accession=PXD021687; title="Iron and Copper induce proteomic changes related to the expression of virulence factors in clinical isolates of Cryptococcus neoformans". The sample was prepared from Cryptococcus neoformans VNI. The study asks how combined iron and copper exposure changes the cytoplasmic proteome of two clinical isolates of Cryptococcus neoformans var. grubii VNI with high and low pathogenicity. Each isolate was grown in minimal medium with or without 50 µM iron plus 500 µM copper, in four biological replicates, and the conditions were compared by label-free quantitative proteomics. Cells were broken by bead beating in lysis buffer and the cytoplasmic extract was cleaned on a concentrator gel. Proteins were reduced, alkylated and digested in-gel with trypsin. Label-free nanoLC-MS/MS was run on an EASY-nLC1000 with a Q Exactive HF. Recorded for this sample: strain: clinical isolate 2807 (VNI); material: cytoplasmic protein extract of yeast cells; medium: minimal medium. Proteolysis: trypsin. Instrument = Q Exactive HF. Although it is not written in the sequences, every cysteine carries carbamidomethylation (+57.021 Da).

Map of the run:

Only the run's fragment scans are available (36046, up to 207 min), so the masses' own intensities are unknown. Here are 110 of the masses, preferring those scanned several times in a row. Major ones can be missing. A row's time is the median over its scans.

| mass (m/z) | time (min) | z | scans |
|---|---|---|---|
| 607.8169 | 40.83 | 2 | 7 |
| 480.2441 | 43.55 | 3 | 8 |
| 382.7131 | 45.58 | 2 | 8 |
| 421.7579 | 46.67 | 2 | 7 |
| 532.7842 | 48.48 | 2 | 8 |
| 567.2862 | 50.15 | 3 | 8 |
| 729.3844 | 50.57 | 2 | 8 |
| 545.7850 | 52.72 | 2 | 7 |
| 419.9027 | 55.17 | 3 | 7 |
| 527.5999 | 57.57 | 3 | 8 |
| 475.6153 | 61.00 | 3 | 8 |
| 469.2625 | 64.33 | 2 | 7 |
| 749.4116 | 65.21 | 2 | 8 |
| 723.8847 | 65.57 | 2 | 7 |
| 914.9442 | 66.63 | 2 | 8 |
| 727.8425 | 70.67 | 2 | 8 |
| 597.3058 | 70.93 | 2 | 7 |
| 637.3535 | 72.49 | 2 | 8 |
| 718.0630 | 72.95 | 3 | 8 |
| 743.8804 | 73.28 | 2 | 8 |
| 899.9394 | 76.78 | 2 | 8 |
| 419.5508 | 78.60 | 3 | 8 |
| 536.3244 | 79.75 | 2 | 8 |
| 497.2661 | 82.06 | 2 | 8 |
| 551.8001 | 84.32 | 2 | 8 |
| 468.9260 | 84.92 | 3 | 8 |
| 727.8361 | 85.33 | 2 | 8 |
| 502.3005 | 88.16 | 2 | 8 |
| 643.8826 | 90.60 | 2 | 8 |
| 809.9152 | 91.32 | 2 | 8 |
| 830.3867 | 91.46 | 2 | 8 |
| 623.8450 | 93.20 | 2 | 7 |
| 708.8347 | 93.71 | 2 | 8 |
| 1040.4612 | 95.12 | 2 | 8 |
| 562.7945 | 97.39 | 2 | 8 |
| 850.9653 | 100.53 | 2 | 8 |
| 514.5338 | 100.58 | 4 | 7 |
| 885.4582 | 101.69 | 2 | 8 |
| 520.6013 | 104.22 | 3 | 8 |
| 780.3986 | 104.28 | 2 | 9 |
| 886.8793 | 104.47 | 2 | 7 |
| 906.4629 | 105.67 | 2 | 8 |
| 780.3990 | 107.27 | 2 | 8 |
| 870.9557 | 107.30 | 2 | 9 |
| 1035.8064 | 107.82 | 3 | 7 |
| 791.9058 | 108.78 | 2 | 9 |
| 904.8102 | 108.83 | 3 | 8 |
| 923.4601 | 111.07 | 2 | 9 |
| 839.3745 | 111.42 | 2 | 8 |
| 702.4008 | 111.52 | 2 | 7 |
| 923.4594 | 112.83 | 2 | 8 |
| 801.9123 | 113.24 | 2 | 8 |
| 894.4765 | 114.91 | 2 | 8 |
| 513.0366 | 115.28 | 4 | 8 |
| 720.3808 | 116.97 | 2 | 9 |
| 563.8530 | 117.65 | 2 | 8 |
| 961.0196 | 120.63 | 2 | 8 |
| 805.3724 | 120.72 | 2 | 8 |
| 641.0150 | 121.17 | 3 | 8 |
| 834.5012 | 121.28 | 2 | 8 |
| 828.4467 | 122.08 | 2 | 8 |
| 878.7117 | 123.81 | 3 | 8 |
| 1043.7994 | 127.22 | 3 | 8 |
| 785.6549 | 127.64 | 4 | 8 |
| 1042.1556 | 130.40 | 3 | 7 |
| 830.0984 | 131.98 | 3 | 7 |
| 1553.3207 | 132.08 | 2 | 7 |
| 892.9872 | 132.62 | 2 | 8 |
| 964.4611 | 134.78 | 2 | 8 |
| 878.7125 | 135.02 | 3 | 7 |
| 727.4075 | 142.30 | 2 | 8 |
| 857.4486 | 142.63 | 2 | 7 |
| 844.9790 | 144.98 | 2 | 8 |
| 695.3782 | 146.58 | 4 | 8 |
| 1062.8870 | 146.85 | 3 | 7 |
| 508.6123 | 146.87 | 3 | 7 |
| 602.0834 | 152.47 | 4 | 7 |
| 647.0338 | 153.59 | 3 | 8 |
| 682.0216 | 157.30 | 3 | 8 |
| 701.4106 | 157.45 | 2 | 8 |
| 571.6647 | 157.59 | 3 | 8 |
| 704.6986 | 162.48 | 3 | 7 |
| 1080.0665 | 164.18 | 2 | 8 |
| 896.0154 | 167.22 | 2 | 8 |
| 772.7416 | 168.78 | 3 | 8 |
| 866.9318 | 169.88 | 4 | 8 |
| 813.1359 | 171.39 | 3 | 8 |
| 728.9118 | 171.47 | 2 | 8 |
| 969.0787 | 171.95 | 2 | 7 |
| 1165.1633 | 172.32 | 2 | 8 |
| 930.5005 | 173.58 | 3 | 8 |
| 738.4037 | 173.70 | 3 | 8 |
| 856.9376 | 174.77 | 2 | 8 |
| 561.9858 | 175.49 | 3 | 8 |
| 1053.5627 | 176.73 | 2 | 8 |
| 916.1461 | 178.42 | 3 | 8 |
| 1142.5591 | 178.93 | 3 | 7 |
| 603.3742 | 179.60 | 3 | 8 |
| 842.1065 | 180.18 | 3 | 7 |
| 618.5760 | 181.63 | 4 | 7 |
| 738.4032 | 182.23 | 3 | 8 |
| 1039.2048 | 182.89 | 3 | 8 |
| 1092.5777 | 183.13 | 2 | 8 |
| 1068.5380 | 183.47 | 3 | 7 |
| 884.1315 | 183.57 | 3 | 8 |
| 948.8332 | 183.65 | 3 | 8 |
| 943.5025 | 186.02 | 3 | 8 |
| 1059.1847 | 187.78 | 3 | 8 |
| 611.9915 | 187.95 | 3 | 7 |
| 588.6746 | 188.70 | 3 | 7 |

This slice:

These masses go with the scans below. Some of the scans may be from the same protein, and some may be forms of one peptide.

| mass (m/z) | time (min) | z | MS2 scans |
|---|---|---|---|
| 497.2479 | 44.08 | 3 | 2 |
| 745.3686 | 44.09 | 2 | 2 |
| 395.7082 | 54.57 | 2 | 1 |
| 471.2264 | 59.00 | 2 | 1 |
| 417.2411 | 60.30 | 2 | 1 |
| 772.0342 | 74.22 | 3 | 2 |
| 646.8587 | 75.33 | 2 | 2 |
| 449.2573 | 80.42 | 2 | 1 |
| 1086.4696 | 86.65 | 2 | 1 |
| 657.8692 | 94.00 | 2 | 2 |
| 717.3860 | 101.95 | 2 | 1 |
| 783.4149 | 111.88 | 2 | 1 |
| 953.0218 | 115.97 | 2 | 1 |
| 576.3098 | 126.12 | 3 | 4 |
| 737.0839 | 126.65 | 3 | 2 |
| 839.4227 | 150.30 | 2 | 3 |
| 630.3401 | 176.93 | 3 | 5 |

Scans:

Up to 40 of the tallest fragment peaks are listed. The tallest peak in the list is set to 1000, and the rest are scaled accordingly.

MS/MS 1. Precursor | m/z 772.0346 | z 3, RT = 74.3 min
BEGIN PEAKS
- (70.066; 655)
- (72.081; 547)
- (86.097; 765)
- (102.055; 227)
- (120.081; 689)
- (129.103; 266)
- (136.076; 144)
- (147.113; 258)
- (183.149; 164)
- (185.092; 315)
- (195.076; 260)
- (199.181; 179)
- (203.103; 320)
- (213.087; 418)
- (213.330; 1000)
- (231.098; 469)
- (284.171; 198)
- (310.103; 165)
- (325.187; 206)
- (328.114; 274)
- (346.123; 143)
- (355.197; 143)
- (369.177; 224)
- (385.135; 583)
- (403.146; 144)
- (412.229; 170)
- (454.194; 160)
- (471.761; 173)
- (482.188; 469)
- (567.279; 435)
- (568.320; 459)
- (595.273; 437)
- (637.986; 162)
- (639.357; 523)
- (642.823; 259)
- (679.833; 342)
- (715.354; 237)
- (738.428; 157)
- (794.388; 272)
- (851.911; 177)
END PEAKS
Proposed peptide: ETDGPLNSAAGGCAAGFVAGVQHK [very strong, 99%]
From: Uncharacterized protein (CNAG_04612, J9VT22)
Annotated peaks:
immonium P 70.07
immonium V 72.08
immonium L/I 86.10
a1 102.06
immonium F 120.08
y1-H2O 129.10
y1 147.11
a2 203.10
b2-H2O 213.09
b2 231.10
y2 284.17
int. PLN 325.19
b3-H2O 328.11
b3 346.12
b4-H2O 385.14
b4 403.15
y3 412.23
y9 2+ 471.76
b5-H2O 482.19
y5 568.32
b6-H2O 595.27
y6 639.36
y14 2+ 679.83
y15 2+ 715.35
y7 738.43
y17 2+ 794.39

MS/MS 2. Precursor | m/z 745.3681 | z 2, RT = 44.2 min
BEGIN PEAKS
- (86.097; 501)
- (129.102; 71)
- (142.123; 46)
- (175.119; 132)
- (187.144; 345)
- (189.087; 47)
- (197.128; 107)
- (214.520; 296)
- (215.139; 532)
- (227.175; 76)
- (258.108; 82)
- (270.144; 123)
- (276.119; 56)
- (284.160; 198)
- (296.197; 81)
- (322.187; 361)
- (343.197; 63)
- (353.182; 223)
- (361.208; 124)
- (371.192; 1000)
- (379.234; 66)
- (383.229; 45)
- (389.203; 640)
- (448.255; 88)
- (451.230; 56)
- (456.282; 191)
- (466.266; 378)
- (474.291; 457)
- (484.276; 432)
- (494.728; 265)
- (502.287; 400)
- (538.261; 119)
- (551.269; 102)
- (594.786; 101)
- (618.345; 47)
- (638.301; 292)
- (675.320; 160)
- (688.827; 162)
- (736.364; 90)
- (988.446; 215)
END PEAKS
Proposed peptide: ITSSLPSEHSEFR [very strong, 99%]
From: Mannose-6-phosphate isomerase (CNAG_01341, J9VQA8)
Annotated peaks:
immonium L/I 86.10
y1 175.12
a2 187.14
int. TS 189.09
b2-H2O 197.13
b2 215.14
int. TSS-H2O 258.11
int. TSS 276.12
b3-H2O 284.16
y2 322.19
a4 361.21
b4-H2O 371.19
b4 389.20
y3 451.23
a5 474.29
b5-H2O 484.28
y8 2+ 494.73
b5 502.29
y4 538.26
y9 2+ 551.27
y10 2+ 594.79
y11 2+ 638.30
y5 675.32
y12 2+ 688.83
p-H2O 2+ 736.36
y8 988.45

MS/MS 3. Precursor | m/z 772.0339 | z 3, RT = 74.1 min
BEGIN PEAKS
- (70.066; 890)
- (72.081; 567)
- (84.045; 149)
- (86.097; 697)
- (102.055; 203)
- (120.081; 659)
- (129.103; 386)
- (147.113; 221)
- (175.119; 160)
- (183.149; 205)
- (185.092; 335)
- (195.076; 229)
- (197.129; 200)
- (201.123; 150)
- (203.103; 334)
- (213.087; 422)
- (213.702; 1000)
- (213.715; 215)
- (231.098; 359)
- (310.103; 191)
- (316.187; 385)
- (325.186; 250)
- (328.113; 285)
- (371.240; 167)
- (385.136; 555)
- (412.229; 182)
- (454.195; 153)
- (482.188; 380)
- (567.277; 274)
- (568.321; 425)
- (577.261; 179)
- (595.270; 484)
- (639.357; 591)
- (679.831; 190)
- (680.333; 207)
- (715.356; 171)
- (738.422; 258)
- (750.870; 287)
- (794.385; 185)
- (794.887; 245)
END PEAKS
Same precursor as scan 1 and at about the same time. Recurring here: scan 1's y1, y3, y5, y6, y7, y14 2+, y15 2+ and y17 2+.
Proposed peptide: ETDGPLNSAAGGCAAGFVAGVQHK [strong, 90%]
From: Uncharacterized protein (CNAG_04612, J9VT22)
Annotated peaks:
immonium P 70.07
immonium V 72.08
immonium E-H2O 84.05
immonium L/I 86.10
a1 102.06
immonium F 120.08
y1-H2O 129.10
y1 147.11
a2 203.10
b2-H2O 213.09
b2 231.10
int. PLN 325.19
b3-H2O 328.11
b4-H2O 385.14
y3 412.23
b5-H2O 482.19
y5 568.32
b6-H2O 595.27
y6 639.36
y14 2+ 679.83
y14 2+ isotope 680.33
y15 2+ 715.36
y7 738.42
y16 2+ 750.87
y17 2+ 794.39
y17 2+ isotope 794.89

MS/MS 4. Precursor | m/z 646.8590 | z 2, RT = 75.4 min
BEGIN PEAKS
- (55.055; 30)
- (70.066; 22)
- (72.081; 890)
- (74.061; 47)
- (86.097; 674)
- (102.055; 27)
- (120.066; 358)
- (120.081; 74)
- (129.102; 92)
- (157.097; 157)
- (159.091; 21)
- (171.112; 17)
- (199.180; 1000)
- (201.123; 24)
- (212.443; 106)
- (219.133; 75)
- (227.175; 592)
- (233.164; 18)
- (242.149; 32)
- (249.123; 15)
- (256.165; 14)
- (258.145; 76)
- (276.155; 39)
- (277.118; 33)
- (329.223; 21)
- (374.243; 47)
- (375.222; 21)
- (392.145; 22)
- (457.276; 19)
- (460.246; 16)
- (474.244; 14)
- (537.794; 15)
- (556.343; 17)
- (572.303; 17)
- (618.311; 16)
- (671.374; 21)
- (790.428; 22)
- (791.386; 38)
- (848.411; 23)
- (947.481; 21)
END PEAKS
Proposed peptide: not identified

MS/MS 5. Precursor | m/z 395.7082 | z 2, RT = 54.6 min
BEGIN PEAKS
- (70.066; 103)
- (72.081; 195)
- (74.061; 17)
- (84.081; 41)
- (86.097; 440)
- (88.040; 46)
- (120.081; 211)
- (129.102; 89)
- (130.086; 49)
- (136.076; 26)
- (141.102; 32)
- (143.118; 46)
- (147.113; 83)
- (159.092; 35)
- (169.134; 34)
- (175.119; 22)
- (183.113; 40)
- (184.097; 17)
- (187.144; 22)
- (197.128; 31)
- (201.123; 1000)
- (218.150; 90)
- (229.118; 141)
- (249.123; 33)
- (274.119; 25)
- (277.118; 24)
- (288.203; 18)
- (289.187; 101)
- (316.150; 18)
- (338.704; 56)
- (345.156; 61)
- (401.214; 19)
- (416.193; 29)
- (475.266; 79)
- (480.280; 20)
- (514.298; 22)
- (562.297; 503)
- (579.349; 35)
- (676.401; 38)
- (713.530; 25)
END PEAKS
Proposed peptide: DLSWAAK [very strong, 99%]
From: RNA-binding protein 8A (CNAG_02898, J9VHW4)
Annotated peaks:
immonium K-NH3 84.08
immonium L/I 86.10
a1 88.04
y1-H2O 129.10
y1-NH3 130.09
y1 147.11
immonium W 159.09
a2 201.12
y2 218.15
b2 229.12
int. SW 274.12
y3 289.19
b3 316.15
int. SWA 345.16
int. SWAA 416.19
y4 475.27
y5 562.30

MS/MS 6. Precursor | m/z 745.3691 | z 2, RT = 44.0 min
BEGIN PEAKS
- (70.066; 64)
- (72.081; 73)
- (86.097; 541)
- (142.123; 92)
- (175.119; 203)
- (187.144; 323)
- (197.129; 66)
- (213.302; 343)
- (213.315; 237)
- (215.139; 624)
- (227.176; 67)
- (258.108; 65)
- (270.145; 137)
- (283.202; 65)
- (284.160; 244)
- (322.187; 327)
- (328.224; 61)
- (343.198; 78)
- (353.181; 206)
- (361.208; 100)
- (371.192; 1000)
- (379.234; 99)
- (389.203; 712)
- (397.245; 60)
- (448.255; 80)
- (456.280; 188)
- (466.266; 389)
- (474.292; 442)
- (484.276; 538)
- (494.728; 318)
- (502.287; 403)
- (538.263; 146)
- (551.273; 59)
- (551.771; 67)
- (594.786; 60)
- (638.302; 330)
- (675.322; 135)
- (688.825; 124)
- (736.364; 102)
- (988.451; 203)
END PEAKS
The same precursor as scan 2 and at about the same time. The peaks in common include scan 2's y4, y5, y8, y8 2+, y9 2+, y10 2+, y11 2+ and y12 2+.
Proposed peptide: ITSSLPSEHSEFR [very strong, 99%]
From: Mannose-6-phosphate isomerase (CNAG_01341, J9VQA8)
Annotated peaks:
immonium P 70.07
immonium L/I 86.10
y1 175.12
a2 187.14
b2-H2O 197.13
b2 215.14
b3-H2O 284.16
y2 322.19
a4 361.21
b4-H2O 371.19
b4 389.20
a5 474.29
b5-H2O 484.28
y8 2+ 494.73
b5 502.29
y4 538.26
y9 2+ 551.27
y9 2+ isotope 551.77
y10 2+ 594.79
y11 2+ 638.30
y5 675.32
y12 2+ 688.83
p-H2O 2+ 736.36
y8 988.45

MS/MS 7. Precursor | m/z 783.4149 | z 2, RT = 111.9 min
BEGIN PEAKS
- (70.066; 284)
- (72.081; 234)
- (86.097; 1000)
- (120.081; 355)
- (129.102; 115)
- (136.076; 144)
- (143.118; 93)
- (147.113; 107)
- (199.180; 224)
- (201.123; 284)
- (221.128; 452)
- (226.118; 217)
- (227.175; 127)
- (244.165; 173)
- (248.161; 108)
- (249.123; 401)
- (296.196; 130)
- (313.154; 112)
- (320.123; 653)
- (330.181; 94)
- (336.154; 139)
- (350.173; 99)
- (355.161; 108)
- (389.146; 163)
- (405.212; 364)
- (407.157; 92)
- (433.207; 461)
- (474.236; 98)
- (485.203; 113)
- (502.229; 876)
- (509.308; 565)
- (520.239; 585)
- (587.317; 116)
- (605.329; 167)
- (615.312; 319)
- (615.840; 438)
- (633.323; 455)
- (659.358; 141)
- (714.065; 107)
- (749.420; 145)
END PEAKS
Proposed peptide: unidentified

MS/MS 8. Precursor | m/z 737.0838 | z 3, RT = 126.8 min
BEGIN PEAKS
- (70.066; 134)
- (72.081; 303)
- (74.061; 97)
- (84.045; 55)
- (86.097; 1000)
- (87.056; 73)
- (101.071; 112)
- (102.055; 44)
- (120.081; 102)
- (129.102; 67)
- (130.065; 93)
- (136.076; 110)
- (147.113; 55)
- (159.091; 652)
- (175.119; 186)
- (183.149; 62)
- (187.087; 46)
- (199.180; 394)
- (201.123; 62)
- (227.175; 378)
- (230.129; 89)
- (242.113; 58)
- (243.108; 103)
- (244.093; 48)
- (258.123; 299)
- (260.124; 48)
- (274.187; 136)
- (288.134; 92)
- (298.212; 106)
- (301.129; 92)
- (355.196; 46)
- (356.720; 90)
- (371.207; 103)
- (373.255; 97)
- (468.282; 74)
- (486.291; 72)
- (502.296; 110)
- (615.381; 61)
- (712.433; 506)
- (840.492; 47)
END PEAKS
Proposed peptide: ILASTLGGALATWNQPIEVVR [very strong, 99%]
From: Tricarboxylate carrier (CNAG_06096, J9VY28)
Annotated peaks:
immonium P 70.07
immonium V 72.08
immonium T 74.06
immonium E-H2O 84.05
immonium L/I 86.10
immonium N 87.06
immonium Q 101.07
immonium E 102.06
immonium W 159.09
y1 175.12
a2 199.18
b2 227.18
int. AST-H2O 242.11
int. NQ 243.11
int. AST 260.12
y2 274.19
int. TW 288.13
b3 298.21
int. WN 301.13
y6 2+ 356.72
y3 373.26
b5-H2O 468.28
b5 486.29
y4 502.30
y5 615.38
y6 712.43
y7 840.49

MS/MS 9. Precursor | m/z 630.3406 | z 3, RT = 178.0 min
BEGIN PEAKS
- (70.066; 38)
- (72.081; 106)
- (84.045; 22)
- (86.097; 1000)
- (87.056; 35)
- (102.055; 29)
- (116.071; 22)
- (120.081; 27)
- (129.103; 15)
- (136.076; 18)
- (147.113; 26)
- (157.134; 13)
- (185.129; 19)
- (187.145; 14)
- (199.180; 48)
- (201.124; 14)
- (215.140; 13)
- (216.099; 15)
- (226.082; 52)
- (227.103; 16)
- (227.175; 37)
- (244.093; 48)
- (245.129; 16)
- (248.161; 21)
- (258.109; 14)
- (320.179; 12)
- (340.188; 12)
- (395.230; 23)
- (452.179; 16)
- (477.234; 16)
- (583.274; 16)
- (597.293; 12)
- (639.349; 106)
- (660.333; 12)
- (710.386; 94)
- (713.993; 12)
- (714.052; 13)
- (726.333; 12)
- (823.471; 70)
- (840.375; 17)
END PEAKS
Proposed peptide: none found

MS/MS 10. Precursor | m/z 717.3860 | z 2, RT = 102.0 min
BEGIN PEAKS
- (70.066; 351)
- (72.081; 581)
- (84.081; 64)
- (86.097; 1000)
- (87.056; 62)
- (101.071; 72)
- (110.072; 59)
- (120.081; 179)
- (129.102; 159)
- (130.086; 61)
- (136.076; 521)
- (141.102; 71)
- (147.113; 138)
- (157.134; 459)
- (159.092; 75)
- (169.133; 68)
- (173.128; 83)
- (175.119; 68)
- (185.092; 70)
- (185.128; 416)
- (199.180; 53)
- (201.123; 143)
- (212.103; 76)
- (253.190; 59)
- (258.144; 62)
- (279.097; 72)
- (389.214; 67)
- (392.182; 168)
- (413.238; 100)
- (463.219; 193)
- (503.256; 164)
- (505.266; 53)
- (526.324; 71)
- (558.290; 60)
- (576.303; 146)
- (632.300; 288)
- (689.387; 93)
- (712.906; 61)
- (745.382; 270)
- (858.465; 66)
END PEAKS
Proposed peptide: LGAM(ox)DKILASTLGGA [very weak, 35%]; alternatively KEKITEGATSGAGGK [very weak, 5%]
Another sequence also explains some of the peaks.
From: Tricarboxylate carrier (CNAG_06096, J9VY28), if the peptide is right
Annotated peaks (top candidate):
immonium K-NH3 84.08
immonium L/I 86.10
y6 505.27
y7-H2O 558.29
y7 576.30
b6 632.30
y8 689.39
b7 745.38
b8 858.47

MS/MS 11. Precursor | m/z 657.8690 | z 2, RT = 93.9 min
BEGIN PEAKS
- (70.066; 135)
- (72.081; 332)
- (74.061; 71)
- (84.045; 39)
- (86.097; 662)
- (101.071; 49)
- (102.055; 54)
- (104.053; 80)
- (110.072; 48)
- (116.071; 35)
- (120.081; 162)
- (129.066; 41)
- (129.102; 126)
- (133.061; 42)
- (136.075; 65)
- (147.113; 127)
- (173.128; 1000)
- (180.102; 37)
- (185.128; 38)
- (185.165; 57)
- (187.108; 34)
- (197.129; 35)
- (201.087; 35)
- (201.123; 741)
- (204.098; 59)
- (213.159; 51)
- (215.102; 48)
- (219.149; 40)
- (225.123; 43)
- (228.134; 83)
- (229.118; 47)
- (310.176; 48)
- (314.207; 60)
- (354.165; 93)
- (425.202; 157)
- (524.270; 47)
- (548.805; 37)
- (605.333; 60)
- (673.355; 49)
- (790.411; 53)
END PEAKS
Proposed peptide: TVLNTLSYIYK [very strong, 99%]
From: Tricarboxylate carrier (CNAG_06096, J9VY28)
Annotated peaks:
immonium V 72.08
a1 74.06
immonium L/I 86.10
y1-H2O 129.10
immonium Y 136.08
y1 147.11
a2 173.13
int. VL-CO 185.17
b2 201.12
int. VL 213.16
int. LN 228.13
y2 310.18
b3 314.21
y9-H2O 2+ 548.81
y5 673.36

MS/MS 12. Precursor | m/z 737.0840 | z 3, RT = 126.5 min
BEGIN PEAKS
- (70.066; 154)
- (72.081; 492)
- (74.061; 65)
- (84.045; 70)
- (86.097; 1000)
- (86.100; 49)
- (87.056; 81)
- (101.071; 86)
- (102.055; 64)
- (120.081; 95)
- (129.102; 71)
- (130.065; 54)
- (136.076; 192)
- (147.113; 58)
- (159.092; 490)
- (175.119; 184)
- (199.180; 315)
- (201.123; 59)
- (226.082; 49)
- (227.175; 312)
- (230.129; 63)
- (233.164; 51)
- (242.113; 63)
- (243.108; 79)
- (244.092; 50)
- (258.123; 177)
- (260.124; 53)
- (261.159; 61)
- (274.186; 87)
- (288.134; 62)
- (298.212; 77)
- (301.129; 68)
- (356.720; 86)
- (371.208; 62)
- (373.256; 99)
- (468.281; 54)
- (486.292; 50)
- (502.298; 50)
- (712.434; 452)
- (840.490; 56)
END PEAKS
Same precursor as scan 8 and at about the same time. Shared peaks include that scan's b5, y1, y2, y3, y4, y6, y6 2+ and y7.
Proposed peptide: ILASTLGGALATWNQPIEVVR [strong, 90%]
From: Tricarboxylate carrier (CNAG_06096, J9VY28)
Annotated peaks:
immonium P 70.07
immonium V 72.08
immonium T 74.06
immonium E-H2O 84.05
immonium L/I 86.10
immonium N 87.06
immonium Q 101.07
immonium E 102.06
immonium W 159.09
y1 175.12
a2 199.18
b2 227.18
int. AST-H2O 242.11
int. NQ 243.11
int. AST 260.12
y2 274.19
int. TW 288.13
b3 298.21
int. WN 301.13
y6 2+ 356.72
y3 373.26
b5-H2O 468.28
b5 486.29
y4 502.30
y6 712.43
y7 840.49

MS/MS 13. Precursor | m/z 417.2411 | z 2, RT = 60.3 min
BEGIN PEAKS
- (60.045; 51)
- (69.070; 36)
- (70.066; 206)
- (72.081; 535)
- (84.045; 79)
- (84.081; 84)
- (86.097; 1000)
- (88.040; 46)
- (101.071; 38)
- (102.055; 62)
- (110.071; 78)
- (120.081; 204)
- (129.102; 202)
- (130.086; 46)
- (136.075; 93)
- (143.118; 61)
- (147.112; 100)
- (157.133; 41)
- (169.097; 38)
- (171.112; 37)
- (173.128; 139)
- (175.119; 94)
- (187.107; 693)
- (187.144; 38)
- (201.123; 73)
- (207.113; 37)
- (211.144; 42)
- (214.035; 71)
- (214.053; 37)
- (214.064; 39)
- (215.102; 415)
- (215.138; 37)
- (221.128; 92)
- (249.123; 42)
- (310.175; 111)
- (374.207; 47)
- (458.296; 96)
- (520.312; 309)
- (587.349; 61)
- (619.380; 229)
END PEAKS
Proposed peptide: DVVPLYK [strong, 95%]
From: pyridoxal kinase (CNAG_05200, J9VRZ7)
Annotated peaks:
immonium P 70.07
immonium V 72.08
immonium K-NH3 84.08
immonium L/I 86.10
a1 88.04
y1-H2O 129.10
y1-NH3 130.09
immonium Y 136.08
y1 147.11
a2 187.11
int. PL 211.14
b2 215.10
y2 310.18
int. PLY 374.21
y4 520.31
y5 619.38

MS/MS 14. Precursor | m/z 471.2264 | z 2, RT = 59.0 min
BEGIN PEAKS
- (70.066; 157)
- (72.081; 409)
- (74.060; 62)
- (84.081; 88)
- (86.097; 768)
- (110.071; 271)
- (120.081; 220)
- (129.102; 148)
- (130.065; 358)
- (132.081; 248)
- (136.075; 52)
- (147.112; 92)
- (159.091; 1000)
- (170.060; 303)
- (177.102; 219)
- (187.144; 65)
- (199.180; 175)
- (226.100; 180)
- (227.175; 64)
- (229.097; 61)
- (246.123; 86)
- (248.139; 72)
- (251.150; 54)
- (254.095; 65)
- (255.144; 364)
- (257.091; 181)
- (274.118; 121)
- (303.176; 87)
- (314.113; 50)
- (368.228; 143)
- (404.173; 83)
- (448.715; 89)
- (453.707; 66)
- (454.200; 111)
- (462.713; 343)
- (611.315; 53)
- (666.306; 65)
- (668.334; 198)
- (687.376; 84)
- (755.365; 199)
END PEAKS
Proposed peptide: WSTYGTAR [very weak, 35%]
From: Golgi-body localization protein domain-containing protein (CNAG_01115, J9VNN6), if the peptide is right
Annotated peaks:
immonium T 74.06
immonium Y 136.08
immonium W 159.09
a2 246.12
b2 274.12
p-NH3 2+ 462.71
y6 668.33
y7 755.37

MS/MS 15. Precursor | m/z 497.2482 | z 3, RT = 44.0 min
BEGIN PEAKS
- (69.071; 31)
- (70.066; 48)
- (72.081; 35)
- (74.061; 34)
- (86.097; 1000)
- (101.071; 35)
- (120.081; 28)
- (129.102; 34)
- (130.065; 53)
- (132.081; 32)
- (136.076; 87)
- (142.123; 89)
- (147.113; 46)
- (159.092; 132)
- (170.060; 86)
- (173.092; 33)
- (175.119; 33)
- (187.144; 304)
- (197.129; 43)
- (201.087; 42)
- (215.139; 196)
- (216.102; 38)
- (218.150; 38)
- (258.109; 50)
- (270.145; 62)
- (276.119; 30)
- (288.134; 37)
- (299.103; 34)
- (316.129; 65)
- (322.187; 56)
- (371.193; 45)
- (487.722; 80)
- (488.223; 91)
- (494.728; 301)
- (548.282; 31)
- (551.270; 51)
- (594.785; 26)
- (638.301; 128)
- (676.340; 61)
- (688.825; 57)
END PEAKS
The same neutral mass as scan 6, at another charge and at about the same time. Recurring here: that scan's b2, y1, y2, y8 2+, y9 2+, y10 2+, y11 2+ and y12 2+.
Proposed peptide: ITSSLPSEHSEFR [very strong, 99%]
From: Mannose-6-phosphate isomerase (CNAG_01341, J9VQA8)
Annotated peaks:
immonium P 70.07
immonium T 74.06
immonium L/I 86.10
immonium F 120.08
y1 175.12
a2 187.14
b2-H2O 197.13
b2 215.14
int. TSS-H2O 258.11
int. TSS 276.12
y2 322.19
b4-H2O 371.19
y8 2+ 494.73
y9 2+ 551.27
y10 2+ 594.79
y11 2+ 638.30
y12 2+ 688.83

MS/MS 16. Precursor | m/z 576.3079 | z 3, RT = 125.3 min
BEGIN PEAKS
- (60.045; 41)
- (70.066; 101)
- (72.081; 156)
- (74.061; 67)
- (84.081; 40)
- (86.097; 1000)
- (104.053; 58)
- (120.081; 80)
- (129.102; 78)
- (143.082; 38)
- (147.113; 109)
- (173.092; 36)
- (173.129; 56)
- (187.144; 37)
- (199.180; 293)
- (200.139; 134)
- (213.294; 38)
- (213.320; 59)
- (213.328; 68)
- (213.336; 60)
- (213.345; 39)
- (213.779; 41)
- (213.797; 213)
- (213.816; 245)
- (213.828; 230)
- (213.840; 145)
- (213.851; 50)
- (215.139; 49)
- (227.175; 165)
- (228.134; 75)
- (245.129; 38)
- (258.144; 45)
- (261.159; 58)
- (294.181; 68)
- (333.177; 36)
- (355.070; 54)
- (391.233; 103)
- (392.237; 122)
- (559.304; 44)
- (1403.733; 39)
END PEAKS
Proposed peptide: unassigned

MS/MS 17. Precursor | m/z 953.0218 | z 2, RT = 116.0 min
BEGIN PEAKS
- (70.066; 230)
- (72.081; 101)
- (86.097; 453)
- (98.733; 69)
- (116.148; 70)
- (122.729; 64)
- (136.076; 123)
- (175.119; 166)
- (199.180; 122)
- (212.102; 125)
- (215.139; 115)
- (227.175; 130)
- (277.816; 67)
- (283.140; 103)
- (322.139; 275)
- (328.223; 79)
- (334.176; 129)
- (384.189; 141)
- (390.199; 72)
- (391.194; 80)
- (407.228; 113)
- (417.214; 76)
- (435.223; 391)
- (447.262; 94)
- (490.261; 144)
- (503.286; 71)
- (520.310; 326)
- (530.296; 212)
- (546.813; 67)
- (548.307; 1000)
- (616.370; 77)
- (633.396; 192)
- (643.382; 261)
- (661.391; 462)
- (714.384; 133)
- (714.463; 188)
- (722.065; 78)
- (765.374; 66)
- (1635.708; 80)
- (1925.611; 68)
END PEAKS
Proposed peptide: ILTGYIPSAEALSVVTDR [strong, 90%]
From: pyridoxal kinase (CNAG_05200, J9VRZ7)
Annotated peaks:
immonium P 70.07
immonium V 72.08
immonium L/I 86.10
immonium Y 136.08
y1 175.12
a2 199.18
int. LT 215.14
b2 227.18
int. TGY 322.14
b3 328.22
int. GYI 334.18
y3 391.19
int. LTGY 435.22
y4 490.26
a5 520.31
b5-H2O 530.30
b5 548.31
a6 633.40
b6-H2O 643.38
b6 661.39

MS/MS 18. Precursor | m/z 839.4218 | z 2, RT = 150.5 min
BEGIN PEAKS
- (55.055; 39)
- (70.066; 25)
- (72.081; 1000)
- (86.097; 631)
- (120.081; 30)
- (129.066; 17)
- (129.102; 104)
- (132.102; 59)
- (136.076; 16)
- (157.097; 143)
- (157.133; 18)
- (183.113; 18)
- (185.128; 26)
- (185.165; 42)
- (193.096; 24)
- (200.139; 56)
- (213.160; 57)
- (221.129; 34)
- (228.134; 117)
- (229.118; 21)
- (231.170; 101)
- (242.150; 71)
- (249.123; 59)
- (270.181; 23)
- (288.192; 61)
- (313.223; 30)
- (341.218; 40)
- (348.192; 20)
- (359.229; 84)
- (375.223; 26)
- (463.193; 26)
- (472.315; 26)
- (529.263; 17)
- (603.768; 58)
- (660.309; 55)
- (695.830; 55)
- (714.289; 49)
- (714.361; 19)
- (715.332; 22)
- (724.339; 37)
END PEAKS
Proposed peptide: no confident match

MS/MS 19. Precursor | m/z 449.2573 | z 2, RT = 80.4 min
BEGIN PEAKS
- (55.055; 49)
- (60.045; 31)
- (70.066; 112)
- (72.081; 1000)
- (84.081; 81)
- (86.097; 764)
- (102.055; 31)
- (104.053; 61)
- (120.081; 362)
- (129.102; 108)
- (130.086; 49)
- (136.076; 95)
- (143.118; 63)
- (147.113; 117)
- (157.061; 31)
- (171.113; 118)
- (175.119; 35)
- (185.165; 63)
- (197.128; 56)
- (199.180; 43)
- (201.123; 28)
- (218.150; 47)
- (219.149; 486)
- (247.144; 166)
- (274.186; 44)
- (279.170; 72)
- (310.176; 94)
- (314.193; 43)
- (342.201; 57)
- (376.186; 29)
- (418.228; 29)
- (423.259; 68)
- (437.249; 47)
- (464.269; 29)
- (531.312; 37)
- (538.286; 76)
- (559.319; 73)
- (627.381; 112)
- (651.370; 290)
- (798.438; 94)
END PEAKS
Proposed peptide: VFLDIYK [very strong, 99%]
From: Tricarboxylate carrier (CNAG_06096, J9VY28)
Annotated peaks:
immonium V 72.08
immonium K-NH3 84.08
immonium L/I 86.10
immonium F 120.08
y1-H2O 129.10
y1-NH3 130.09
immonium Y 136.08
y1 147.11
a2 219.15
b2 247.14
y2 310.18
int. LDI 342.20
int. FLD 376.19
y3 423.26
y4 538.29
y5 651.37
y6 798.44

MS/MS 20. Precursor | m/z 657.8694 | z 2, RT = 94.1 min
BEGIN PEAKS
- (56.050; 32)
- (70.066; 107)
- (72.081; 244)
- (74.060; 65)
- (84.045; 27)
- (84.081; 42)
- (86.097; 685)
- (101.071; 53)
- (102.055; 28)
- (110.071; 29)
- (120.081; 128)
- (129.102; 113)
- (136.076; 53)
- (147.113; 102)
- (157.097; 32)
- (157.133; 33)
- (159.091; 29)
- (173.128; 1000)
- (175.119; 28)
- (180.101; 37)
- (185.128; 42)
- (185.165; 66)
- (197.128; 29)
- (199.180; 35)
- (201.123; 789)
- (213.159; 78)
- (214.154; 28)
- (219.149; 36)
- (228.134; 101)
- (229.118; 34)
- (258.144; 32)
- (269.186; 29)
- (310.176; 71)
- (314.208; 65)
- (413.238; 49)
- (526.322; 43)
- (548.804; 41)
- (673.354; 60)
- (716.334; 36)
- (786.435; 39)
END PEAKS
Same precursor as scan 11 and at about the same time. Recurring here: scan 11's b2, b3, y1, y2 and y5.
Proposed peptide: TVLNTLSYIYK [very strong, 99%]
From: Tricarboxylate carrier (CNAG_06096, J9VY28)
Annotated peaks:
immonium V 72.08
a1 74.06
immonium K-NH3 84.08
immonium L/I 86.10
y1-H2O 129.10
immonium Y 136.08
y1 147.11
a2 173.13
int. VL-CO 185.17
b2 201.12
int. VL 213.16
int. LN 228.13
y2 310.18
b3 314.21
y9-H2O 2+ 548.80
y5 673.35
y6 786.44

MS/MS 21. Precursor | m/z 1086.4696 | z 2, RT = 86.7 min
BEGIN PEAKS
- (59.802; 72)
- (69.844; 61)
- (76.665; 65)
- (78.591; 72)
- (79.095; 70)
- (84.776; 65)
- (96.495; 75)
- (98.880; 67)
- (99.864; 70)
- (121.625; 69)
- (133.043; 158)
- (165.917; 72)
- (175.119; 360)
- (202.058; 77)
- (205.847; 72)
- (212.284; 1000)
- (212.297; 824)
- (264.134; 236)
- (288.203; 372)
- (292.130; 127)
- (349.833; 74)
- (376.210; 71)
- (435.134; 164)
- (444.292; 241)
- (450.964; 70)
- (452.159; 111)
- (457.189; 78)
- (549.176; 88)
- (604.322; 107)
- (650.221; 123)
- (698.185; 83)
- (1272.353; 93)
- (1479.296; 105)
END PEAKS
Proposed peptide: QYCNTDLEDNSDLCGVLR [strong, 90%]
From: MARVEL domain-containing protein (CNAG_01621, J9VWN7)
Annotated peaks:
immonium C(cam) 133.04
y1 175.12
a2 264.13
y2 288.20
b2 292.13
b3-NH3 435.13
y4 444.29
b3 452.16
b4-NH3 549.18
y5 604.32
b5-NH3 650.22

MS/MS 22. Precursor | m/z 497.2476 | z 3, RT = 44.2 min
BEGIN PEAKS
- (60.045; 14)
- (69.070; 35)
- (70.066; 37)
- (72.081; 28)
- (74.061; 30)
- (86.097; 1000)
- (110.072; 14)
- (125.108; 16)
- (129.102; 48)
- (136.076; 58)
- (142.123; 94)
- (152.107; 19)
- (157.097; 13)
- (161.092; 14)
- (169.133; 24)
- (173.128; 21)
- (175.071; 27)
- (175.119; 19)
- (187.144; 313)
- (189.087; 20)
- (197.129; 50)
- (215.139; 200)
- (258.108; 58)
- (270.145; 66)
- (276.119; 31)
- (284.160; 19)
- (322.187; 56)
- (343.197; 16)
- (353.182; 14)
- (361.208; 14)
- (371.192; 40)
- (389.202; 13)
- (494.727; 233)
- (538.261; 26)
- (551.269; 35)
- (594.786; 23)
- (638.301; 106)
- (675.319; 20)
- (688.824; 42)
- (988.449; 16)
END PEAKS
The same neutral mass as scan 2, in a different charge state and at about the same time. The peaks in common include scan 2's y4, y5, y8, y8 2+, y9 2+, y10 2+, y11 2+ and y12 2+.
Proposed peptide: ITSSLPSEHSEFR [very strong, 99%]
From: Mannose-6-phosphate isomerase (CNAG_01341, J9VQA8)
Annotated peaks:
immonium S 60.05
immonium P 70.07
immonium T 74.06
immonium L/I 86.10
immonium H 110.07
int. TS-CO 161.09
int. SS 175.07
y1 175.12
a2 187.14
int. TS 189.09
b2-H2O 197.13
b2 215.14
int. TSS-H2O 258.11
int. TSS 276.12
b3-H2O 284.16
y2 322.19
a4 361.21
b4-H2O 371.19
b4 389.20
y8 2+ 494.73
y4 538.26
y9 2+ 551.27
y10 2+ 594.79
y11 2+ 638.30
y5 675.32
y12 2+ 688.82
y8 988.45

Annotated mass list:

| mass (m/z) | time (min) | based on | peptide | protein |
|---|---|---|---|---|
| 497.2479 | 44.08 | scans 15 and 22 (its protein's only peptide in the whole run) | ITSSLPSEHSEFR | Mannose-6-phosphate isomerase (J9VQA8) (rests on one peptide) |
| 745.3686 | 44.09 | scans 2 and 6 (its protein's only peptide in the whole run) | ITSSLPSEHSEFR | Mannose-6-phosphate isomerase (J9VQA8) (rests on one peptide) |
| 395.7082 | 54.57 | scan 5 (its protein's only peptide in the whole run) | DLSWAAK | RNA-binding protein 8A (J9VHW4) (rests on one peptide) |
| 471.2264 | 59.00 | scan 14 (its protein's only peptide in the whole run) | WSTYGTAR (only a guess) | Golgi-body localization protein domain-containing protein (J9VNN6), if the peptide is right (rests on one peptide) |
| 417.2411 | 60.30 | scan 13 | DVVPLYK | pyridoxal kinase (J9VRZ7) |
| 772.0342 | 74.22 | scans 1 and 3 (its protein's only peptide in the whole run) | ETDGPLNSAAGGCAAGFVAGVQHK | Uncharacterized protein (J9VT22) (rests on one peptide) |
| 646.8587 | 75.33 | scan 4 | not assigned | - |
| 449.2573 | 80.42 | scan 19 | VFLDIYK | Tricarboxylate carrier (J9VY28) |
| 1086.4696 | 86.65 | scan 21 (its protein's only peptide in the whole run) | QYCNTDLEDNSDLCGVLR | MARVEL domain-containing protein (J9VWN7) (rests on one peptide) |
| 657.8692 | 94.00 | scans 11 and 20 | TVLNTLSYIYK | Tricarboxylate carrier (J9VY28) |
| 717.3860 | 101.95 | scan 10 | LGAM(ox)DKILASTLGGA (only a guess) | Tricarboxylate carrier (J9VY28), if the peptide is right |
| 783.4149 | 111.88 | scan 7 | not assigned | - |
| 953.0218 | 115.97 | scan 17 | ILTGYIPSAEALSVVTDR | pyridoxal kinase (J9VRZ7) |
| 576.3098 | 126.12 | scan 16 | not assigned | - |
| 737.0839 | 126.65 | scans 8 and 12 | ILASTLGGALATWNQPIEVVR | Tricarboxylate carrier (J9VY28) |
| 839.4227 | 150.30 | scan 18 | not assigned | - |
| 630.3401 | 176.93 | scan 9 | not assigned | - |

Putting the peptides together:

- Scans 8, 11, 12, 19 and 20: 3 peptides of Tricarboxylate carrier (CNAG_06096, J9VY28). These scans cover residues 149-155, 209-229 and 248-258 of its 298 residues. Scan 10 may belong here too.
- Scans 13 and 17: 2 peptides of pyridoxal kinase (CNAG_05200, J9VRZ7). These scans cover residues 89-106 and 137-143 of its 402 residues.